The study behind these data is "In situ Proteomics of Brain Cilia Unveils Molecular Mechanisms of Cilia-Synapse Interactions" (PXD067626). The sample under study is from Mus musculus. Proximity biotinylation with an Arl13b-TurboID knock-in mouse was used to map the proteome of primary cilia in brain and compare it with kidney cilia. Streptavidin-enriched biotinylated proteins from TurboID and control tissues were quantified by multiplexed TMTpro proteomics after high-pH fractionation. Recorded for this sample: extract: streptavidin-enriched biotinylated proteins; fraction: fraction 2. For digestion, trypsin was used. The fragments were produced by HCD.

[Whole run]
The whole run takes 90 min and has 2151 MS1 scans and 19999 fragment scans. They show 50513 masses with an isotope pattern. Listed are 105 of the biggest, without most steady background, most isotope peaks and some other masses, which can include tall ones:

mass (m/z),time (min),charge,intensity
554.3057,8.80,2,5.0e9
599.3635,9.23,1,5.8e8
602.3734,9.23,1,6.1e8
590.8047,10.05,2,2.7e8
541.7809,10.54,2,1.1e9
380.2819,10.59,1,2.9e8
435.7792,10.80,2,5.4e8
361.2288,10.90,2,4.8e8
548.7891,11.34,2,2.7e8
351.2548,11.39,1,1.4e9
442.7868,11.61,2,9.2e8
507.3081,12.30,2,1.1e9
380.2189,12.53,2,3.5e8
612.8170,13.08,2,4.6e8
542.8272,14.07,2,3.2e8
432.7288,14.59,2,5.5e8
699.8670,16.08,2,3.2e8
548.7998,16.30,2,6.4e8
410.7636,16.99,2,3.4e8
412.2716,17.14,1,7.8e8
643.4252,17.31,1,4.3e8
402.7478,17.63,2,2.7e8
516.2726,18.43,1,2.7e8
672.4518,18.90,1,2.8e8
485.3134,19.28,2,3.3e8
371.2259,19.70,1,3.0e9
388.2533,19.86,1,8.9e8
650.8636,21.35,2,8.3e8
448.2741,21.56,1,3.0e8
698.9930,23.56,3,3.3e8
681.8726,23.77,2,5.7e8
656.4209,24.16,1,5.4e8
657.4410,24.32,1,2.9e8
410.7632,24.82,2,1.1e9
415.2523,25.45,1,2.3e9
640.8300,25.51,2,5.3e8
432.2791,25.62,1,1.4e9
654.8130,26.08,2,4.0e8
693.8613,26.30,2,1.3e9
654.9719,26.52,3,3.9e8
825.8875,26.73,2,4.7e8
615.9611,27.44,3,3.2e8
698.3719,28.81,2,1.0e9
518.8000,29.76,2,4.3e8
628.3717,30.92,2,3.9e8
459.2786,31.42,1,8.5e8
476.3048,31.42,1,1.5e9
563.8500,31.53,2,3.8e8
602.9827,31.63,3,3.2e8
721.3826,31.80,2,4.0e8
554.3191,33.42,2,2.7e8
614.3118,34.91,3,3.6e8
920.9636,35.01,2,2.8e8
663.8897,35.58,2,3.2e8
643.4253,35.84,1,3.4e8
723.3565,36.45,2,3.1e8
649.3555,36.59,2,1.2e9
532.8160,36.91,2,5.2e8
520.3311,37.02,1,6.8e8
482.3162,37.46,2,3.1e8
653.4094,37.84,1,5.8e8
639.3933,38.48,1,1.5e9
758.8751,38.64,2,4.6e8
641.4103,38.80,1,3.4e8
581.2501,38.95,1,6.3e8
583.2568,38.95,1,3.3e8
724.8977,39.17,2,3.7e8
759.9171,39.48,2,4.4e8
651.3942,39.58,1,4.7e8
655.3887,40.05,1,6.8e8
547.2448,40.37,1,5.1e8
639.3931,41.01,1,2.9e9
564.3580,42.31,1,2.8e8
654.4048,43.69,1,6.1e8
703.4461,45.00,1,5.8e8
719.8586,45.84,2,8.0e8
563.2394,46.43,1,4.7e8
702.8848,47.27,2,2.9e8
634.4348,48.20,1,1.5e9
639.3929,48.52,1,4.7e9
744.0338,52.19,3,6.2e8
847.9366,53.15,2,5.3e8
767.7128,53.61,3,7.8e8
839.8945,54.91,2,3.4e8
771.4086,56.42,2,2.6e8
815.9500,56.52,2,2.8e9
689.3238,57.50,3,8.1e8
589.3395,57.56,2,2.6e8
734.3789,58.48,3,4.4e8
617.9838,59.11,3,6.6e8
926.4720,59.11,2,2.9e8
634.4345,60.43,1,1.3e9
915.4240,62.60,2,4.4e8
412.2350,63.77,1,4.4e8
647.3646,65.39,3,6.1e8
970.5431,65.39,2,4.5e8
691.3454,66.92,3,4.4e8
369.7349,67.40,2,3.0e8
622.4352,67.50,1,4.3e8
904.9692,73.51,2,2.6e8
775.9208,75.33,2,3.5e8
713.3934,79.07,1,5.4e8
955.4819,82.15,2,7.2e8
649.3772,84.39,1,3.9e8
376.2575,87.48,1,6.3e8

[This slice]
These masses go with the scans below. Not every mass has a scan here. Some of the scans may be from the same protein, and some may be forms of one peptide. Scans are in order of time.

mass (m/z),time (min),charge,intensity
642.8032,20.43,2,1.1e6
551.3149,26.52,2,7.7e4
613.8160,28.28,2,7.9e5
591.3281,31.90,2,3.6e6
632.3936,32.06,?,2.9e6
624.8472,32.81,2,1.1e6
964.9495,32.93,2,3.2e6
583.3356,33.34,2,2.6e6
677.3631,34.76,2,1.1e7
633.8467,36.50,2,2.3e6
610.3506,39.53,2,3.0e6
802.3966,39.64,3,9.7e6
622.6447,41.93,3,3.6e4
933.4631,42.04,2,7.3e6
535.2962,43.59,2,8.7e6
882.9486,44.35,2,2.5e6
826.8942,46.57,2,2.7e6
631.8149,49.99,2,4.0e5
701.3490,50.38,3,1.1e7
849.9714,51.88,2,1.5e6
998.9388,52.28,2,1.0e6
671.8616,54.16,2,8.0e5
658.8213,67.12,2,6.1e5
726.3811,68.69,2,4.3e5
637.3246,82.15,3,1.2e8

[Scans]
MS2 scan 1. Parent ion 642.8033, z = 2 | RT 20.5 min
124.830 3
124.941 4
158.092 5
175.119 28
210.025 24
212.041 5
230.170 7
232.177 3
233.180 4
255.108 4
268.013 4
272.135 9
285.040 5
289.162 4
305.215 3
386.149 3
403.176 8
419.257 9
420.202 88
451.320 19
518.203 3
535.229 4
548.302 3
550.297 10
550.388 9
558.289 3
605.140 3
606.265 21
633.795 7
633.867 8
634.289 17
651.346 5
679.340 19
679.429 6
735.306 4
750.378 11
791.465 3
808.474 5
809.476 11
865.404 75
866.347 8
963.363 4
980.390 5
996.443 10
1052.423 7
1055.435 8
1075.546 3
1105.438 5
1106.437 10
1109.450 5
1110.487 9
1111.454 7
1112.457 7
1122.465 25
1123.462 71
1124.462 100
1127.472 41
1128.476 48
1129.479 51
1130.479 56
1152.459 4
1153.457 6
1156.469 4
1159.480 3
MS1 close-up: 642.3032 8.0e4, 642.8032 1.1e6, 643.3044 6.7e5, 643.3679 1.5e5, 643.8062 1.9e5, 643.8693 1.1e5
Sequence: (tmtpro)-NMEADMNR, 99%
Protein: Kinesin-like protein KIF21A (Kif21a, Q9QXL2)
Assigned peaks:
y1-NH3: 158.09
y1: 175.12
y2-NH3: 272.14
y2: 289.16
tag ion: 305.22
y3-NH3: 403.18
b1: 419.26
y3: 420.20
y4-NH3: 518.20
y4: 535.23
b2: 550.30
y5: 606.27
precursor-H2O 2+: 633.80
precursor-NH3 2+: 634.29
a3: 651.35
b3: 679.34
y6: 735.31
b4: 750.38
b5: 865.40
y7: 866.35
b6: 996.44
b7: 1110.49

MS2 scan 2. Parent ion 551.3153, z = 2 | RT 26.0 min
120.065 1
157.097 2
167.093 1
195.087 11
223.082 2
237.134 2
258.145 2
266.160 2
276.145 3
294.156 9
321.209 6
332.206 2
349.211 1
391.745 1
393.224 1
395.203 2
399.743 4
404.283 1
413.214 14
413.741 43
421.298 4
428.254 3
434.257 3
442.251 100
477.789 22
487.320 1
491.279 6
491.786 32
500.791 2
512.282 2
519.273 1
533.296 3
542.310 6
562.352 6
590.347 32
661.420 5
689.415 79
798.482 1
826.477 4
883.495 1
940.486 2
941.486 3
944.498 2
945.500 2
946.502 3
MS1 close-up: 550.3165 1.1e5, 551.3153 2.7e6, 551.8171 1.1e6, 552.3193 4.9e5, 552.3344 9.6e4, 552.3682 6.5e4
Sequence: (tmtpro)-EGVVHGVT, 99%
Protein: Alpha-synuclein (Snca, O55042)
Assigned peaks:
y1: 120.07
internal-GV: 157.10
internal-HG-CO: 167.09
internal-HG: 195.09
internal-VH: 237.13
y3-H2O: 258.15
internal-VHG: 294.16
internal-GVVH: 393.22
y4-H2O: 395.20
y4: 413.21
b5 2+: 413.74
b1: 434.26
b6 2+: 442.25
b2: 491.28
b7 2+: 491.79
y5: 512.28
precursor-H2O 2+: 542.31
a3: 562.35
b3: 590.35
a4: 661.42
b4: 689.42
a5: 798.48
b5: 826.48
b6: 883.50

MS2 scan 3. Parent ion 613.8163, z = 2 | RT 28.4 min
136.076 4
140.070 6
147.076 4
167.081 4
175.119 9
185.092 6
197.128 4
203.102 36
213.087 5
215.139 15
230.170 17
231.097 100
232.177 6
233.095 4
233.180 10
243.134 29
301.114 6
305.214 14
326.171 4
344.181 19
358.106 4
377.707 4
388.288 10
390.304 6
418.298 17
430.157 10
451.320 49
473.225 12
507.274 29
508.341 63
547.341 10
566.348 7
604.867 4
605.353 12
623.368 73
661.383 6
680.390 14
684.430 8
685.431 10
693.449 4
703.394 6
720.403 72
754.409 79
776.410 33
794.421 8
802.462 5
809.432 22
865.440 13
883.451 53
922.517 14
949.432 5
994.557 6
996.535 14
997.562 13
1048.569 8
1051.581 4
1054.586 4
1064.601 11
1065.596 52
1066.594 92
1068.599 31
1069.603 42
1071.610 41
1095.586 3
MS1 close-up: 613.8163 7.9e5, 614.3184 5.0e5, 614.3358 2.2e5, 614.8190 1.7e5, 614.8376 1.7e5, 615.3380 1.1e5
Sequence: TEIEMDGK(tmtpro), 99%
Protein: Sodium/calcium exchanger 1 (Slc8a1, P70414)
Assigned peaks:
a2: 203.10
b2-H2O: 213.09
internal-EI-CO: 215.14
b2: 231.10
internal-EI: 243.13
tag ion: 305.21
b3-H2O: 326.17
b3: 344.18
y4 2+: 377.71
y1: 451.32
b4: 473.23
y2: 508.34
y3-H2O: 605.35
y3: 623.37
y4: 754.41
y5-H2O: 865.44
y5: 883.45
y6: 996.54

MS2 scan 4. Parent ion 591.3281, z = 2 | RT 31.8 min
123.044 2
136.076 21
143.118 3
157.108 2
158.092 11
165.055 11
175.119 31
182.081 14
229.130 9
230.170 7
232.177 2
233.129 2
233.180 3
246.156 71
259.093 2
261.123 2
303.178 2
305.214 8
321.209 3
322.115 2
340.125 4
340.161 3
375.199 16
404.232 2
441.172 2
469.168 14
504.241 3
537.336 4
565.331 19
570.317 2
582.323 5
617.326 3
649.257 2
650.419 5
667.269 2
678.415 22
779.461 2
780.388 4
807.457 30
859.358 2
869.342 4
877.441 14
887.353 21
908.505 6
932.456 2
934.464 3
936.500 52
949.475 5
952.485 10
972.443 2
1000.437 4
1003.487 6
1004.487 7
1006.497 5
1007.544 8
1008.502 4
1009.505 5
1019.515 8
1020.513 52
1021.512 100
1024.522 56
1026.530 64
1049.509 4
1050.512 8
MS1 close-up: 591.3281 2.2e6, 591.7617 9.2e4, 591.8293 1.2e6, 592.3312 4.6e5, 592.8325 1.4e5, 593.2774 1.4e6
Sequence: (tmtpro)-PYIEEAR, 99%
Protein: Carboxymethylenebutenolidase homolog (Cmbl, Q8R1G2)
Assigned peaks:
immonium Y: 136.08
y1-H2O: 157.11
y1-NH3: 158.09
y1: 175.12
y2-NH3: 229.13
y2: 246.16
tag ion: 305.21
y3: 375.20
y4: 504.24
a2: 537.34
b2: 565.33
precursor-H2O 2+: 582.32
y5: 617.33
a3: 650.42
b3: 678.42
a4: 779.46
y6: 780.39
b4: 807.46
a5: 908.51
b5: 936.50
b6: 1007.54

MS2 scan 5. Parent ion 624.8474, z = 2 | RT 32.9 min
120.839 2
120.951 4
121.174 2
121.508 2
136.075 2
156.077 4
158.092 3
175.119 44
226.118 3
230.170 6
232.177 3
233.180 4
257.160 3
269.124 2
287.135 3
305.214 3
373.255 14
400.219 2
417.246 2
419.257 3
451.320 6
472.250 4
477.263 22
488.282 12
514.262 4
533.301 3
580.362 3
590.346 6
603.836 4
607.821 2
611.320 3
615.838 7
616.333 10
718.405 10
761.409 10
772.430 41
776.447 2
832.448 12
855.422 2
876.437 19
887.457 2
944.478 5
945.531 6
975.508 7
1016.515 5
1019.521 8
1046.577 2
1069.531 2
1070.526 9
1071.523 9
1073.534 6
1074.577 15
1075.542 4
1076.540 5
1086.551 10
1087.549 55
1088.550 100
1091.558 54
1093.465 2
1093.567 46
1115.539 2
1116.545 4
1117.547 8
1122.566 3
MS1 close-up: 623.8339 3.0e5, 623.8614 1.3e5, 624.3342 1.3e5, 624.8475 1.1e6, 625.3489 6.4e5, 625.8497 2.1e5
Sequence: (tmtpro)-NNIDDVVR, 99%
Protein: Phosphatidylinositol 3,4,5-trisphosphate 3-phosphatase and dual-specificity protein phosphatase PTEN (Pten, O08586)
Assigned peaks:
y1-NH3: 158.09
y1: 175.12
y2-NH3: 257.16
tag ion: 305.21
y3: 373.26
b1: 419.26
y4: 488.28
b2: 533.30
precursor-H2O 2+: 615.84
precursor-NH3 2+: 616.33
b4: 761.41
b5: 876.44
b6: 975.51
a7: 1046.58
b7: 1074.58

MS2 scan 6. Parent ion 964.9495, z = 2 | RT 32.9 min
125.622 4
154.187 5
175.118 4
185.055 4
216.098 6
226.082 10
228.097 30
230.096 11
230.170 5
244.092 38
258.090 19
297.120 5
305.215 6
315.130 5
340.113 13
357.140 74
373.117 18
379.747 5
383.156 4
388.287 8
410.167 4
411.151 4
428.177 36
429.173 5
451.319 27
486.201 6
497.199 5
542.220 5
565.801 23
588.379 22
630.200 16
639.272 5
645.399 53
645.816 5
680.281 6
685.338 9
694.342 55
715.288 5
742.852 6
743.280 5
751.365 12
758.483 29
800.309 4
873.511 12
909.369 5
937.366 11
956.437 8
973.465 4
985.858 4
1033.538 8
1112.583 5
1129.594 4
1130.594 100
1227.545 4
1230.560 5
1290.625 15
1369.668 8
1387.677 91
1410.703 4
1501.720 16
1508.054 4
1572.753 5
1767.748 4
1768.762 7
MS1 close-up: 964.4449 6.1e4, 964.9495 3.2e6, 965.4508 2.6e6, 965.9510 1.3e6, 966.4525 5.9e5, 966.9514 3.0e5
Sequence: (ac)-ANEANPC(cam)PC(cam)DIGHK(tmtpro), 99%
Protein: Carboxymethylenebutenolidase homolog (Cmbl, Q8R1G2)
Assigned peaks:
internal-NE-CO: 216.10
internal-NE-H2O: 226.08
b2: 228.10
internal-PC(cam)-CO: 230.10
internal-NE: 244.09
internal-PC(cam): 258.09
internal-NEA-H2O: 297.12
tag ion: 305.22
internal-NEA: 315.13
b3-NH3: 340.11
b3: 357.14
internal-PC(cam)D: 373.12
b4-H2O: 410.17
b4-NH3: 411.15
b4: 428.18
internal-NEAN: 429.17
y1: 451.32
internal-PC(cam)DI: 486.20
b5: 542.22
y7 2+: 565.80
y2: 588.38
internal-PC(cam)PC(cam)D: 630.20
b6: 639.27
y3: 645.40
y8 2+: 645.82
internal-PC(cam)DIGH: 680.28
y9-H2O 2+: 685.34
y9 2+: 694.34
y10-NH3 2+: 742.85
internal-PC(cam)PC(cam)DI: 743.28
y10 2+: 751.37
y4: 758.48
y5: 873.51
precursor-NH3 2+: 956.44
y6: 1033.54
y7-H2O: 1112.58
y7: 1130.59
y8: 1290.63
y9-H2O: 1369.67
y9: 1387.68
y10: 1501.72
y11: 1572.75

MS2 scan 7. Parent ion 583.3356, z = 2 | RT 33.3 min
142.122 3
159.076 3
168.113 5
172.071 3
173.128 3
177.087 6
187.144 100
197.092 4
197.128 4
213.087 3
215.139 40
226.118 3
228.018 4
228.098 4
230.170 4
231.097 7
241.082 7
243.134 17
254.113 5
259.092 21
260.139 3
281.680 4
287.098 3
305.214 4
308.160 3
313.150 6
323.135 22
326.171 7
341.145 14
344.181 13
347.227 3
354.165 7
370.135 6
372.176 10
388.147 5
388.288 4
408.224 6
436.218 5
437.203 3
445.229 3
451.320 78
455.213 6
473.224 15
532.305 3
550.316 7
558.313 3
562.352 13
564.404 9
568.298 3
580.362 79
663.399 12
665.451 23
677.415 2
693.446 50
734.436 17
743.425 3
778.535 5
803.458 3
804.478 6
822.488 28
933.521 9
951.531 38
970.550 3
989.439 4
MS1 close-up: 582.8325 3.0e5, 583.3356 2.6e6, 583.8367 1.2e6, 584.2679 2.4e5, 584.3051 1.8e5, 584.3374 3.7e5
Sequence: TIEELEK(tmtpro), 99%
Protein: Glycerol-3-phosphate dehydrogenase 1-like protein (Gpd1l, Q3ULJ0) (or a close relative)
Assigned peaks:
a2: 187.14
b2-H2O: 197.13
b2: 215.14
internal-EE-CO: 231.10
internal-EE-H2O: 241.08
internal-IE: 243.13
internal-EE: 259.09
tag ion: 305.21
b3-H2O: 326.17
b3: 344.18
internal-IEE-H2O: 354.17
internal-IEE: 372.18
a4: 445.23
y1: 451.32
b4-H2O: 455.21
b4: 473.22
y2-H2O: 562.35
b5-H2O: 568.30
y2: 580.36
y3: 693.45
y4-H2O: 804.48
y4: 822.49
y5-H2O: 933.52
y5: 951.53

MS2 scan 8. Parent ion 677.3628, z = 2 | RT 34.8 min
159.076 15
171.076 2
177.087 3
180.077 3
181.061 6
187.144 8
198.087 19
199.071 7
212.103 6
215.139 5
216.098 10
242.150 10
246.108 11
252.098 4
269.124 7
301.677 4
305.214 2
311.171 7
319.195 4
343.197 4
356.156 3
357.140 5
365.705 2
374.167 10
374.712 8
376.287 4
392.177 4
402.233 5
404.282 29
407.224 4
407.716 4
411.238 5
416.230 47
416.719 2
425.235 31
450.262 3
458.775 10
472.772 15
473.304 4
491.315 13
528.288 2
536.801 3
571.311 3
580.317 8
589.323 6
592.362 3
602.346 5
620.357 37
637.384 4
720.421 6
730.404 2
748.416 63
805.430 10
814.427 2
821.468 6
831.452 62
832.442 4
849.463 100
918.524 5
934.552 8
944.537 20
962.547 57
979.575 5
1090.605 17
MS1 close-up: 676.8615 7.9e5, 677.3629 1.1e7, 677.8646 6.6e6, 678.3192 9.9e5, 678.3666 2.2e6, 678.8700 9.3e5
Sequence: (tmtpro)-VSEQTLQSAS, 99%
Protein: Synaptojanin-1 (Synj1, Q8CHC4)
Assigned peaks:
y2-H2O: 159.08
y2: 177.09
internal-TL-CO: 187.14
internal-QS-H2O: 198.09
internal-TL: 215.14
internal-QS: 216.10
internal-LQ: 242.15
y3-H2O: 246.11
tag ion: 305.21
internal-QTL: 343.20
y4-H2O: 374.17
a1: 376.29
y4: 392.18
b1: 404.28
b2-H2O: 473.30
b2: 491.32
a3: 592.36
b3-H2O: 602.35
b3: 620.36
a4: 720.42
b4-H2O: 730.40
b4: 748.42
a5: 821.47
b5-H2O: 831.45
b5-NH3: 832.44
b5: 849.46
a6: 934.55
b6-H2O: 944.54
b6: 962.55
b7: 1090.61

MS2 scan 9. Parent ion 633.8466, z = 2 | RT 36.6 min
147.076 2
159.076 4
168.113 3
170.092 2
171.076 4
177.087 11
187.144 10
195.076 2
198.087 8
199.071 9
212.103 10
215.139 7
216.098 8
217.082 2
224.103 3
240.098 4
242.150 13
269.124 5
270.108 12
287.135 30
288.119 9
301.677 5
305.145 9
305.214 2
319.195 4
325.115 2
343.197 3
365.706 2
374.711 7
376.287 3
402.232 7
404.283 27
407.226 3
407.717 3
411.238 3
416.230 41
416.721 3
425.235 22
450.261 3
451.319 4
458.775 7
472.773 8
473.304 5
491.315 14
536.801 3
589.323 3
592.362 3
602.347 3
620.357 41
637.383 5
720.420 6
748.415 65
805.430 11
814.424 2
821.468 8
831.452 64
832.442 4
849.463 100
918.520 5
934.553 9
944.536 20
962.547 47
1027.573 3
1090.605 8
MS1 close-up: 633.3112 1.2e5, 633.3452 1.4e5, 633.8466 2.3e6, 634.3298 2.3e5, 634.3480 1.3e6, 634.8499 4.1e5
Compared with scan 8, the neutral mass is about 87.03 Da lighter. Shared peaks include that scan's b1, b2, b3, b4, b5, b6 and b7. Shifted by that mass: that scan's y4 to 305.15 (y3 here).
Sequence: (tmtpro)-VSEQTLQSA, 99%
Protein: Synaptojanin-1 (Synj1, Q8CHC4)
Assigned peaks:
y2-H2O: 159.08
y2: 177.09
internal-TL-CO: 187.14
internal-QS-H2O: 198.09
internal-SE-H2O: 199.07
internal-TL: 215.14
internal-QS: 216.10
internal-SE: 217.08
internal-LQ: 242.15
y3-H2O: 287.14
y3-NH3: 288.12
y3: 305.15
tag ion: 305.21
internal-QTL: 343.20
a1: 376.29
b1: 404.28
b2-H2O: 473.30
b2: 491.32
a3: 592.36
b3-H2O: 602.35
b3: 620.36
a4: 720.42
b4: 748.42
a5: 821.47
b5-H2O: 831.45
b5-NH3: 832.44
b5: 849.46
a6: 934.55
b6-H2O: 944.54
b6: 962.55
b7: 1090.61

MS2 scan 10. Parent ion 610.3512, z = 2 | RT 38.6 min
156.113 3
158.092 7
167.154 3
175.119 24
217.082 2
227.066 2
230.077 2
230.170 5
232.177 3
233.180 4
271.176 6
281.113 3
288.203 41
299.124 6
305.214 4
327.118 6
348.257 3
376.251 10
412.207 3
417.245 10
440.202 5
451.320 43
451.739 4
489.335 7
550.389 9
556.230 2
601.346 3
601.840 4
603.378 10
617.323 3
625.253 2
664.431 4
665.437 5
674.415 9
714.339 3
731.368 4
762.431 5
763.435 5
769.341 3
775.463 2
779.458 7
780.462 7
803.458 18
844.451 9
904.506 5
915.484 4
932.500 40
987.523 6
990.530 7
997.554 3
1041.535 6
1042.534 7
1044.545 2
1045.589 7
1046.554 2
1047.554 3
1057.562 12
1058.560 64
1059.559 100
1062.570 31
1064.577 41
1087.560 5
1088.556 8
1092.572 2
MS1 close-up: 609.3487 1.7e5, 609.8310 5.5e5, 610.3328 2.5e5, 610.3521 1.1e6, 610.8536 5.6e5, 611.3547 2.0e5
Sequence: (tmtpro)-ALNAEELR, 99%
Protein: DnaJ heat shock protein family (Hsp40) member C13 (Dnajc13, D4AFX7)
Assigned peaks:
y1-NH3: 158.09
y1: 175.12
y2-NH3: 271.18
y2: 288.20
tag ion: 305.21
a1: 348.26
b1: 376.25
y3: 417.25
b2: 489.34
precursor-H2O 2+: 601.35
precursor-NH3 2+: 601.84
b3: 603.38
y5: 617.32
b4: 674.42
y6-NH3: 714.34
y6: 731.37
a5: 775.46
b5: 803.46
y7: 844.45
a6: 904.51
b6: 932.50
b7: 1045.59

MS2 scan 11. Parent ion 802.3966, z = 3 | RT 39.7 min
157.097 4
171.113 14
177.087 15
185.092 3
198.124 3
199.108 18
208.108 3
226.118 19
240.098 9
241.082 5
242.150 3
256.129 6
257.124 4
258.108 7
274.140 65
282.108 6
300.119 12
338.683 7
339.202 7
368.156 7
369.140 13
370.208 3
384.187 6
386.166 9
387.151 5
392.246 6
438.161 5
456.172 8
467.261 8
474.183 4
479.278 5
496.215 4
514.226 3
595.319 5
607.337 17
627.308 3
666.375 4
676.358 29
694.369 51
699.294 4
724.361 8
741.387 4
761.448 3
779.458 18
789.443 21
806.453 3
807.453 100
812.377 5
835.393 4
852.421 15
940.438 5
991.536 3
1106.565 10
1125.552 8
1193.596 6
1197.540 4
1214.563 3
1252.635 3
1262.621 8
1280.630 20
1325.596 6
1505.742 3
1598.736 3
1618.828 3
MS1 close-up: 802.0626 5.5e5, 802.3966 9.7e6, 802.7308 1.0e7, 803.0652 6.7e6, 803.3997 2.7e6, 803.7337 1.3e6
Sequence: (tmtpro)-SSQSLPSDSSPQLQQEQPTG, 99%
Protein: Synaptojanin-1 (Synj1, Q8CHC4)
Assigned peaks:
internal-PS-CO: 157.10
internal-PT-CO: 171.11
y2: 177.09
internal-PS: 185.09
internal-PQ-CO: 198.12
internal-PT: 199.11
internal-PQ: 226.12
internal-QE-H2O: 240.10
internal-QL: 242.15
y3-H2O: 256.13
internal-QQ: 257.12
internal-QE: 258.11
y3: 274.14
internal-PSD-H2O: 282.11
internal-PSD: 300.12
internal-PQL: 339.20
internal-QQE-H2O: 368.16
internal-QLQ: 370.21
y4-H2O: 384.19
internal-QQE: 386.17
internal-PSDS: 387.15
b1: 392.25
internal-PQLQ: 467.26
internal-PSDSS: 474.18
b2: 479.28
internal-QQEQ: 514.23
internal-PQLQQ: 595.32
b3: 607.34
a4: 666.38
b4-H2O: 676.36
b4: 694.37
internal-PQLQQE: 724.36
a5: 779.46
b5-H2O: 789.44
b5: 807.45
b7: 991.54
b8: 1106.57
y10: 1125.55
b9: 1193.60
a10: 1252.64
b10-H2O: 1262.62
b10: 1280.63
b12: 1505.74
y15: 1598.74
b13: 1618.83

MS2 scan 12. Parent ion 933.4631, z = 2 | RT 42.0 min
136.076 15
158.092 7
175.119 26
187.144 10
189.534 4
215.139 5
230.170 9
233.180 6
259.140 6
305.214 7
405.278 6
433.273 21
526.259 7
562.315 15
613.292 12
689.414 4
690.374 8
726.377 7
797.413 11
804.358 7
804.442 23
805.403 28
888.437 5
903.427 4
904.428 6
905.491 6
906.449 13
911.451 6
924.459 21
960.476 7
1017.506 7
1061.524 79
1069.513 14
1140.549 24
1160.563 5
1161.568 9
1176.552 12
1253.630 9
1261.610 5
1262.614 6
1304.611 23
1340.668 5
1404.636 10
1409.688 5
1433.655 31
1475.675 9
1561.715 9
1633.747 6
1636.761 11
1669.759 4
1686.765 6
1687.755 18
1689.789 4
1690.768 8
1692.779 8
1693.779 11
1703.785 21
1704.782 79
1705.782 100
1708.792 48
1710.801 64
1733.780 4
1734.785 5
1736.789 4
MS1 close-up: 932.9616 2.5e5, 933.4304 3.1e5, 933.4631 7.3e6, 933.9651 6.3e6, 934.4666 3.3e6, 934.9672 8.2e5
Sequence: (tmtpro)-QEQDTYALSSYTR, 99%
Protein: Acetyl-CoA acetyltransferase, mitochondrial (Acat1, Q8QZT1)
Assigned peaks:
immonium Y: 136.08
y1-NH3: 158.09
y1: 175.12
y2-NH3: 259.14
tag ion: 305.21
a1: 405.28
b1: 433.27
y4: 526.26
b2: 562.32
y5: 613.29
b3: 690.37
y6: 726.38
y7: 797.41
b4: 805.40
b5-H2O: 888.44
b5: 906.45
precursor-H2O 2+: 924.46
y8: 960.48
y9: 1061.52
b6: 1069.51
b7: 1140.55
y10: 1176.55
b8: 1253.63
y11: 1304.61
b9: 1340.67
b10-H2O: 1409.69
y12: 1433.66

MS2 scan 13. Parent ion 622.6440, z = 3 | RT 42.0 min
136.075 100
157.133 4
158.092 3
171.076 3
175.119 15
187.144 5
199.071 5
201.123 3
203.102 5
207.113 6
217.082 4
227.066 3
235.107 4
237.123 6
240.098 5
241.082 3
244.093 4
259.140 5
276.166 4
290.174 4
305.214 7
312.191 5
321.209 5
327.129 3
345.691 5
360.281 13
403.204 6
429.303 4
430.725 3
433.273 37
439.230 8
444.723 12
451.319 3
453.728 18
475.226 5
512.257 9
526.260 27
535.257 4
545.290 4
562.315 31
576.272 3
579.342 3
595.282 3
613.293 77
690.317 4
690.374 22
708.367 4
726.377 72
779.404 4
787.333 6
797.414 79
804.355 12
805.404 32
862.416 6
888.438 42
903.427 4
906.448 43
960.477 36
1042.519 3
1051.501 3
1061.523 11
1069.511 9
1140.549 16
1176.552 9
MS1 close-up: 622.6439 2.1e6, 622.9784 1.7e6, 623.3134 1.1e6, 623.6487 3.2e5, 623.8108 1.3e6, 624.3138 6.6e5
The same neutral mass as scan 12, at another charge and at about the same time. Recurring here: scan 12's y1, y4, y5, y6, y7, y8, y9 and y10.
Sequence: (tmtpro)-QEQDTYALSSYTR, 99%
Protein: Acetyl-CoA acetyltransferase, mitochondrial (Acat1, Q8QZT1)
Assigned peaks:
immonium Y: 136.08
y1-NH3: 158.09
y1: 175.12
internal-DT-H2O: 199.07
internal-LS: 201.12
internal-YA-CO: 207.11
internal-DT: 217.08
internal-YA: 235.11
internal-QD: 244.09
y2-NH3: 259.14
y2: 276.17
tag ion: 305.21
b1: 433.27
y3: 439.23
y4: 526.26
b2-NH3: 545.29
b2: 562.32
y5-H2O: 595.28
y5: 613.29
b3: 690.37
y6-H2O: 708.37
y6: 726.38
y7-H2O: 779.40
y7: 797.41
b4: 805.40
b5-H2O: 888.44
b5: 906.45
y8: 960.48
b6-H2O: 1051.50
y9: 1061.52
b6: 1069.51
b7: 1140.55
y10: 1176.55

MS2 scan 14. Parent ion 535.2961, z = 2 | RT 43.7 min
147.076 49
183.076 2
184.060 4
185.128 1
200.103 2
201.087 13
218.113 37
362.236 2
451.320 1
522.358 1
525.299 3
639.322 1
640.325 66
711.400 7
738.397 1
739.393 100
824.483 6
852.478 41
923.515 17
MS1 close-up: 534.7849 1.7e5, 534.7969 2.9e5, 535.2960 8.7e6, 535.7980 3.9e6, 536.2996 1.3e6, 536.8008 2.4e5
Sequence: (tmtpro)-GYDVIAQ, 99%
Protein: Eukaryotic initiation factor 4A-I (Eif4a1, P60843) (or a close relative)
Assigned peaks:
y1: 147.08
internal-IA: 185.13
y2-H2O: 200.10
y2-NH3: 201.09
y2: 218.11
b1: 362.24
b2: 525.30
b3: 640.33
a4: 711.40
b4: 739.39
a5: 824.48
b5: 852.48
b6: 923.52

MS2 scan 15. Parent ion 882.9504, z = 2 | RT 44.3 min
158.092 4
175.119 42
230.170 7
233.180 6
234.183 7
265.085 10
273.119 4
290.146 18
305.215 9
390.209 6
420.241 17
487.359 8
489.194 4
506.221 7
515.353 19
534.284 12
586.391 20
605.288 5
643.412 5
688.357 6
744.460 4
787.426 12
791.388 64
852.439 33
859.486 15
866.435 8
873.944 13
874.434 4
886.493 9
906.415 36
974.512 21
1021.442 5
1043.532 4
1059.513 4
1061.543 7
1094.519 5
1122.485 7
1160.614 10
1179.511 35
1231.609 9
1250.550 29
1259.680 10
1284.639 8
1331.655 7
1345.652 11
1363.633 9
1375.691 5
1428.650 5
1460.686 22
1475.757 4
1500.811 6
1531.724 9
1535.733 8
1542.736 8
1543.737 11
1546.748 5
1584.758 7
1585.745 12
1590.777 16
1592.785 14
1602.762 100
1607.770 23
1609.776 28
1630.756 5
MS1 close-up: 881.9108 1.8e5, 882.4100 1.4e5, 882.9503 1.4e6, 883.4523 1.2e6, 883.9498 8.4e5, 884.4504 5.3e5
Sequence: (tmtpro)-PLAGTDDSVVSEDR, 99%
Protein: Zinc transporter ZIP10 (Slc39a10, Q6P5F6)
Assigned peaks:
y1-NH3: 158.09
y1: 175.12
y2-NH3: 273.12
y2: 290.15
tag ion: 305.22
a2: 487.36
y4-NH3: 489.19
y4: 506.22
b2: 515.35
b3: 586.39
y5: 605.29
b4: 643.41
b5: 744.46
y7: 791.39
b6: 859.49
precursor-H2O 2+: 873.94
precursor-NH3 2+: 874.43
y8: 906.42
b7: 974.51
y9: 1021.44
b8-H2O: 1043.53
b8: 1061.54
y10: 1122.49
b9: 1160.61
y11: 1179.51
y12: 1250.55
b10: 1259.68
y13: 1363.63
b12: 1475.76
b13: 1590.78

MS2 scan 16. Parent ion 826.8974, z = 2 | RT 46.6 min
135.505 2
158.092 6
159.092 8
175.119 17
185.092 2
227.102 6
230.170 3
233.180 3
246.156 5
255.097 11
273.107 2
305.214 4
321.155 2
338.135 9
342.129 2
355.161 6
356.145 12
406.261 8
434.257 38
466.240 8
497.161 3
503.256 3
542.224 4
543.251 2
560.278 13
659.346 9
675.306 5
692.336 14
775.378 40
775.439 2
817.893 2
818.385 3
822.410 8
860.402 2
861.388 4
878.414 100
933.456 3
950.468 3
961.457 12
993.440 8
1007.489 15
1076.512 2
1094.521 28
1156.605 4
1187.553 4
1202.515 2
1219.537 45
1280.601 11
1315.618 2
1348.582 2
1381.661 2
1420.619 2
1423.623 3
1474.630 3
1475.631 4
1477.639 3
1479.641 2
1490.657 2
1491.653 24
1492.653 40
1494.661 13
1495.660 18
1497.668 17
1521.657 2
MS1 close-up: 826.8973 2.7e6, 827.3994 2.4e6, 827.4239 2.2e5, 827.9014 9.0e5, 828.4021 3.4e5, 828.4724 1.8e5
Sequence: (tmtpro)-EPEDWPEQYR, 99%
Protein: Melanoma-associated antigen E1 (Magee1, Q6PCZ4)
Assigned peaks:
y1-NH3: 158.09
immonium W: 159.09
y1: 175.12
internal-PE: 227.10
tag ion: 305.21
y2-NH3: 321.16
internal-PED: 342.13
internal-PEQ: 355.16
a1: 406.26
b1: 434.26
y3: 466.24
y5-NH3: 675.31
y5: 692.34
b4: 775.38
precursor-H2O 2+: 817.89
precursor-NH3 2+: 818.39
y6-H2O: 860.40
y6-NH3: 861.39
y6: 878.41
b5: 961.46
y7: 993.44
b7: 1187.55
y9-NH3: 1202.52
y9: 1219.54
b8: 1315.62

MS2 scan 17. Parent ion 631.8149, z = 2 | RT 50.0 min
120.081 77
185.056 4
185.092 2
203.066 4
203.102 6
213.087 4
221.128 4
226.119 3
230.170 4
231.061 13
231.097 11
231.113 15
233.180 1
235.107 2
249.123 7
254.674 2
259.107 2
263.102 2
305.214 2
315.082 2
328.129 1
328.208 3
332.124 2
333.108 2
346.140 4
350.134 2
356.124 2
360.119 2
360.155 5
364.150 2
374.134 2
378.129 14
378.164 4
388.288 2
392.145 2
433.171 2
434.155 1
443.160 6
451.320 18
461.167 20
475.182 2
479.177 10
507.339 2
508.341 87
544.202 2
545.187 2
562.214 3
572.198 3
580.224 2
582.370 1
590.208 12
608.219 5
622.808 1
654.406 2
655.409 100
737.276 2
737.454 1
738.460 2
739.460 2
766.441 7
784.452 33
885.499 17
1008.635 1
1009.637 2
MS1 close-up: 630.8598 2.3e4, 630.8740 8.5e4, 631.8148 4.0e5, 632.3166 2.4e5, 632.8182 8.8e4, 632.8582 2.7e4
Sequence: DDFTEFGK(tmtpro), 99%
Protein: Eukaryotic translation initiation factor 3 subunit J-A (Eif3j1, Q3UGC7) (or a close relative)
Assigned peaks:
immonium F: 120.08
a2: 203.07
internal-TE-CO: 203.10
internal-TE-H2O: 213.09
internal-FT-CO: 221.13
b2: 231.06
internal-TE: 231.10
internal-FT-H2O: 231.11
internal-DF-CO: 235.11
internal-FT: 249.12
internal-DF: 263.10
tag ion: 305.21
internal-DFT-H2O: 346.14
a3: 350.13
b3-H2O: 360.12
internal-FTE-H2O: 360.16
internal-DFT: 364.15
b3: 378.13
internal-FTE: 378.16
y1: 451.32
b4-H2O: 461.17
b4: 479.18
y2: 508.34
a5: 580.22
b5-H2O: 590.21
b5: 608.22
precursor-H2O 2+: 622.81
y3: 655.41
b6-H2O: 737.28
y4-H2O: 766.44
y4: 784.45
y5: 885.50

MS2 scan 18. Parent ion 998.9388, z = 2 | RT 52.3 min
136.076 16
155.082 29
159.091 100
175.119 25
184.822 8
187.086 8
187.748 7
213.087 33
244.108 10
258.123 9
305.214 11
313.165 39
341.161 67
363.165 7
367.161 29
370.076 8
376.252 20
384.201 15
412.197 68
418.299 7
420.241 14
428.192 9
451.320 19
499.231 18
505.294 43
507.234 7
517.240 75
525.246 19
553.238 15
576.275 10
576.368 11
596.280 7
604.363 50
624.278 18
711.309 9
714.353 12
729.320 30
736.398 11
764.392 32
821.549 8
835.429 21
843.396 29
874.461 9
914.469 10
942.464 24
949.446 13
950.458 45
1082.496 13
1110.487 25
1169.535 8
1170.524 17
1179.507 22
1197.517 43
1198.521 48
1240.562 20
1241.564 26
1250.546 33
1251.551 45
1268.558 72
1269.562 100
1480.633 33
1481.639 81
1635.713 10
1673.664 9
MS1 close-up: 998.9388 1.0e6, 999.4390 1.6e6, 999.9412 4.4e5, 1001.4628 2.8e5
Sequence: (tmtpro)-AEVC(cam)ADC(cam)SAPDPGWAS, 99%
Protein: ARF GTPase-activating protein GIT1 (Git1, Q68FF6)
Assigned peaks:
internal-PG: 155.08
immonium W: 159.09
internal-PD: 213.09
internal-GW: 244.11
internal-WA: 258.12
tag ion: 305.21
internal-PGW: 341.16
y3: 363.17
internal-PDPG: 367.16
b1: 376.25
internal-PGWA: 412.20
y5-H2O: 499.23
b2: 505.29
y5: 517.24
internal-PDPGW: 553.24
a3: 576.37
b3: 604.36
internal-PDPGWA: 624.28
y7-H2O: 711.31
y7: 729.32
a4: 736.40
b4: 764.39
b5: 835.43
b6: 950.46
a7: 1082.50
b7: 1110.49
b8-H2O: 1179.51
b8: 1197.52
b8 iso1: 1198.52
a9: 1240.56
a9 iso1: 1241.56
b9-H2O: 1250.55
b9-H2O iso1: 1251.55
b9: 1268.56
b9 iso1: 1269.56
b11: 1480.63

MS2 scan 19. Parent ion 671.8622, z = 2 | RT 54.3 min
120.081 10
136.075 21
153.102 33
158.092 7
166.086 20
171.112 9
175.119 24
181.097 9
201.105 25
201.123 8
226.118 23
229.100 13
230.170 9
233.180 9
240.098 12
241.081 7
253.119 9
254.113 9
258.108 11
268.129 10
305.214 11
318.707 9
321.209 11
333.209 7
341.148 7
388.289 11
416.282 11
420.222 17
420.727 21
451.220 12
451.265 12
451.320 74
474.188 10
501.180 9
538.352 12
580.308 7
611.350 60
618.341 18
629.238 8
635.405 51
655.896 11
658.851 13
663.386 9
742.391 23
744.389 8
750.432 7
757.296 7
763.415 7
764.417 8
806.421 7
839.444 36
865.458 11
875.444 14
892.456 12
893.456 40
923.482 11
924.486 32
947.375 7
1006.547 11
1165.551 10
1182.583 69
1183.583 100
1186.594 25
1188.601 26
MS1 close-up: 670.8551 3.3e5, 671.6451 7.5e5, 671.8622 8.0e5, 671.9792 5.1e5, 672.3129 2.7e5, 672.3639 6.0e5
Sequence: (tmtpro)-DLTEELYR, 90%
Protein: E3 ubiquitin-protein ligase RNF213 (Rnf213, E9Q555)
Assigned peaks:
immonium Y: 136.08
y1-NH3: 158.09
y1: 175.12
tag ion: 305.21
y3: 451.27
y4: 580.31
b4: 763.42
b5: 892.46
y7: 923.48

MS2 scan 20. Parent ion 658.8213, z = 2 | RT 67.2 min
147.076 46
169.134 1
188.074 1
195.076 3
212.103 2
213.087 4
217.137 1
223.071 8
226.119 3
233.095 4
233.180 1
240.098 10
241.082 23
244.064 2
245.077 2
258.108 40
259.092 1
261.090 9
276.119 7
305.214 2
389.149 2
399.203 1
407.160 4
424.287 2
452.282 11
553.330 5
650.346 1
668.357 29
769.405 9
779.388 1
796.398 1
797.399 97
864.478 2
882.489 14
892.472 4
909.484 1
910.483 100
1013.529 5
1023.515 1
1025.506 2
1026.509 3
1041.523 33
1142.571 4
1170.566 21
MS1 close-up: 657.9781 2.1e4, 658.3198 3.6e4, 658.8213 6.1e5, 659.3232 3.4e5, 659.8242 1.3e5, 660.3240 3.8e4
Sequence: (tmtpro)-FTDELMEQ, 99%
Protein: MKIAA0225 protein (Nup205, Q6ZQG1)
Assigned peaks:
y1: 147.08
internal-ME-CO: 233.10
internal-DE: 245.08
y2-H2O: 258.11
y2-NH3: 259.09
internal-ME: 261.09
y2: 276.12
tag ion: 305.21
y3-H2O: 389.15
y3: 407.16
a1: 424.29
b1: 452.28
b2: 553.33
b3-H2O: 650.35
b3: 668.36
a4: 769.41
b4-H2O: 779.39
b4: 797.40
a5: 882.49
b5-H2O: 892.47
b5: 910.48
a6: 1013.53
b6-H2O: 1023.52
b6: 1041.52
a7: 1142.57
b7: 1170.57

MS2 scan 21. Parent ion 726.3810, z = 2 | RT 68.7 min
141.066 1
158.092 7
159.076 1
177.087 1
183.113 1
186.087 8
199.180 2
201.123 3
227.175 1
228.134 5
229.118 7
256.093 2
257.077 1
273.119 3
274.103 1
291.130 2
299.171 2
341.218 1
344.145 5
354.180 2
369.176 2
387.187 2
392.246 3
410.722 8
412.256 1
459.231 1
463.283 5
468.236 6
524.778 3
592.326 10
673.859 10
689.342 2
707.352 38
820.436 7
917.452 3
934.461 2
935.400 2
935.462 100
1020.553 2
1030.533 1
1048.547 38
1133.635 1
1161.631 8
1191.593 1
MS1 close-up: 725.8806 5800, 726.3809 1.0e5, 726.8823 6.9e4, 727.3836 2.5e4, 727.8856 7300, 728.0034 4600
Sequence: (tmtpro)-SAEDLDLLNAS, 99%
Protein: Synaptojanin-1 (Synj1, Q8CHC4)
Assigned peaks:
internal-NA-CO: 158.09
y2-H2O: 159.08
y2: 177.09
internal-NA: 186.09
internal-LL-CO: 199.18
internal-DL-CO: 201.12
internal-LL: 227.18
internal-LN: 228.13
internal-DL: 229.12
y3-H2O: 273.12
y3-NH3: 274.10
y3: 291.13
internal-LNA: 299.17
internal-LLN: 341.22
internal-DLD: 344.15
y4-NH3: 387.19
b1: 392.25
internal-LLNA: 412.26
b2: 463.28
b3: 592.33
b4-H2O: 689.34
b4: 707.35
b5: 820.44
b6-H2O: 917.45
b6: 935.46
a7: 1020.55
b7-H2O: 1030.53
b7: 1048.55
a8: 1133.64
b8: 1161.63

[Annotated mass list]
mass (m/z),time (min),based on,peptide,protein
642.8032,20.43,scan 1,(tmtpro)-NMEADMNR,Kif21a
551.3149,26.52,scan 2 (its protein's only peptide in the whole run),(tmtpro)-EGVVHGVT,Snca (rests on one peptide)
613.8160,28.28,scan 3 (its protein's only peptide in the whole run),TEIEMDGK(tmtpro),Slc8a1 (rests on one peptide)
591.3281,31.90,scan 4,(tmtpro)-PYIEEAR,Cmbl
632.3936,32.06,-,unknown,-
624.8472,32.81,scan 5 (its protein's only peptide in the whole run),(tmtpro)-NNIDDVVR,Pten (rests on one peptide)
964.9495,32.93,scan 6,(ac)-ANEANPC(cam)PC(cam)DIGHK(tmtpro),Cmbl
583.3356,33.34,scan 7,TIEELEK(tmtpro),Gpd1l (or a close relative)
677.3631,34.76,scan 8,(tmtpro)-VSEQTLQSAS,Synj1
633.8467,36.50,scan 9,(tmtpro)-VSEQTLQSA,Synj1
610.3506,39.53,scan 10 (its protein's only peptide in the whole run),(tmtpro)-ALNAEELR,Dnajc13 (rests on one peptide)
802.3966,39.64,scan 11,(tmtpro)-SSQSLPSDSSPQLQQEQPTG,Synj1
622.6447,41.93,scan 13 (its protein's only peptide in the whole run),(tmtpro)-QEQDTYALSSYTR,Acat1 (rests on one peptide)
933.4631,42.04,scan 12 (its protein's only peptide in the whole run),(tmtpro)-QEQDTYALSSYTR,Acat1 (rests on one peptide)
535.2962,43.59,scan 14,(tmtpro)-GYDVIAQ,Eif4a1 (or a close relative)
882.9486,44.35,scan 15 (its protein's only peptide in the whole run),(tmtpro)-PLAGTDDSVVSEDR,Slc39a10 (rests on one peptide)
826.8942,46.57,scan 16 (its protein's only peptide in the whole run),(tmtpro)-EPEDWPEQYR,Magee1 (rests on one peptide)
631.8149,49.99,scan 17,DDFTEFGK(tmtpro),Eif3j1 (or a close relative)
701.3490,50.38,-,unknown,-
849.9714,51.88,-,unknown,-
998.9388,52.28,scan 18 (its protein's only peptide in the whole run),(tmtpro)-AEVC(cam)ADC(cam)SAPDPGWAS,Git1 (rests on one peptide)
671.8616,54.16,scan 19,(tmtpro)-DLTEELYR,Rnf213
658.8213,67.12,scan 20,(tmtpro)-FTDELMEQ,Nup205
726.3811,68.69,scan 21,(tmtpro)-SAEDLDLLNAS,Synj1
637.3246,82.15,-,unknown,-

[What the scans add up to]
- Scans 4 and 6: 2 peptides of Carboxymethylenebutenolidase homolog (Cmbl, Q8R1G2). These scans cover residues 2-15 and 228-234 of its 245 residues.
- Scans 8, 9, 11 and 21: 4 peptides of Synaptojanin-1 (Synj1, Q8CHC4). These scans cover residues 504-513, 820-830 and 1290-1309 of its 1574 residues.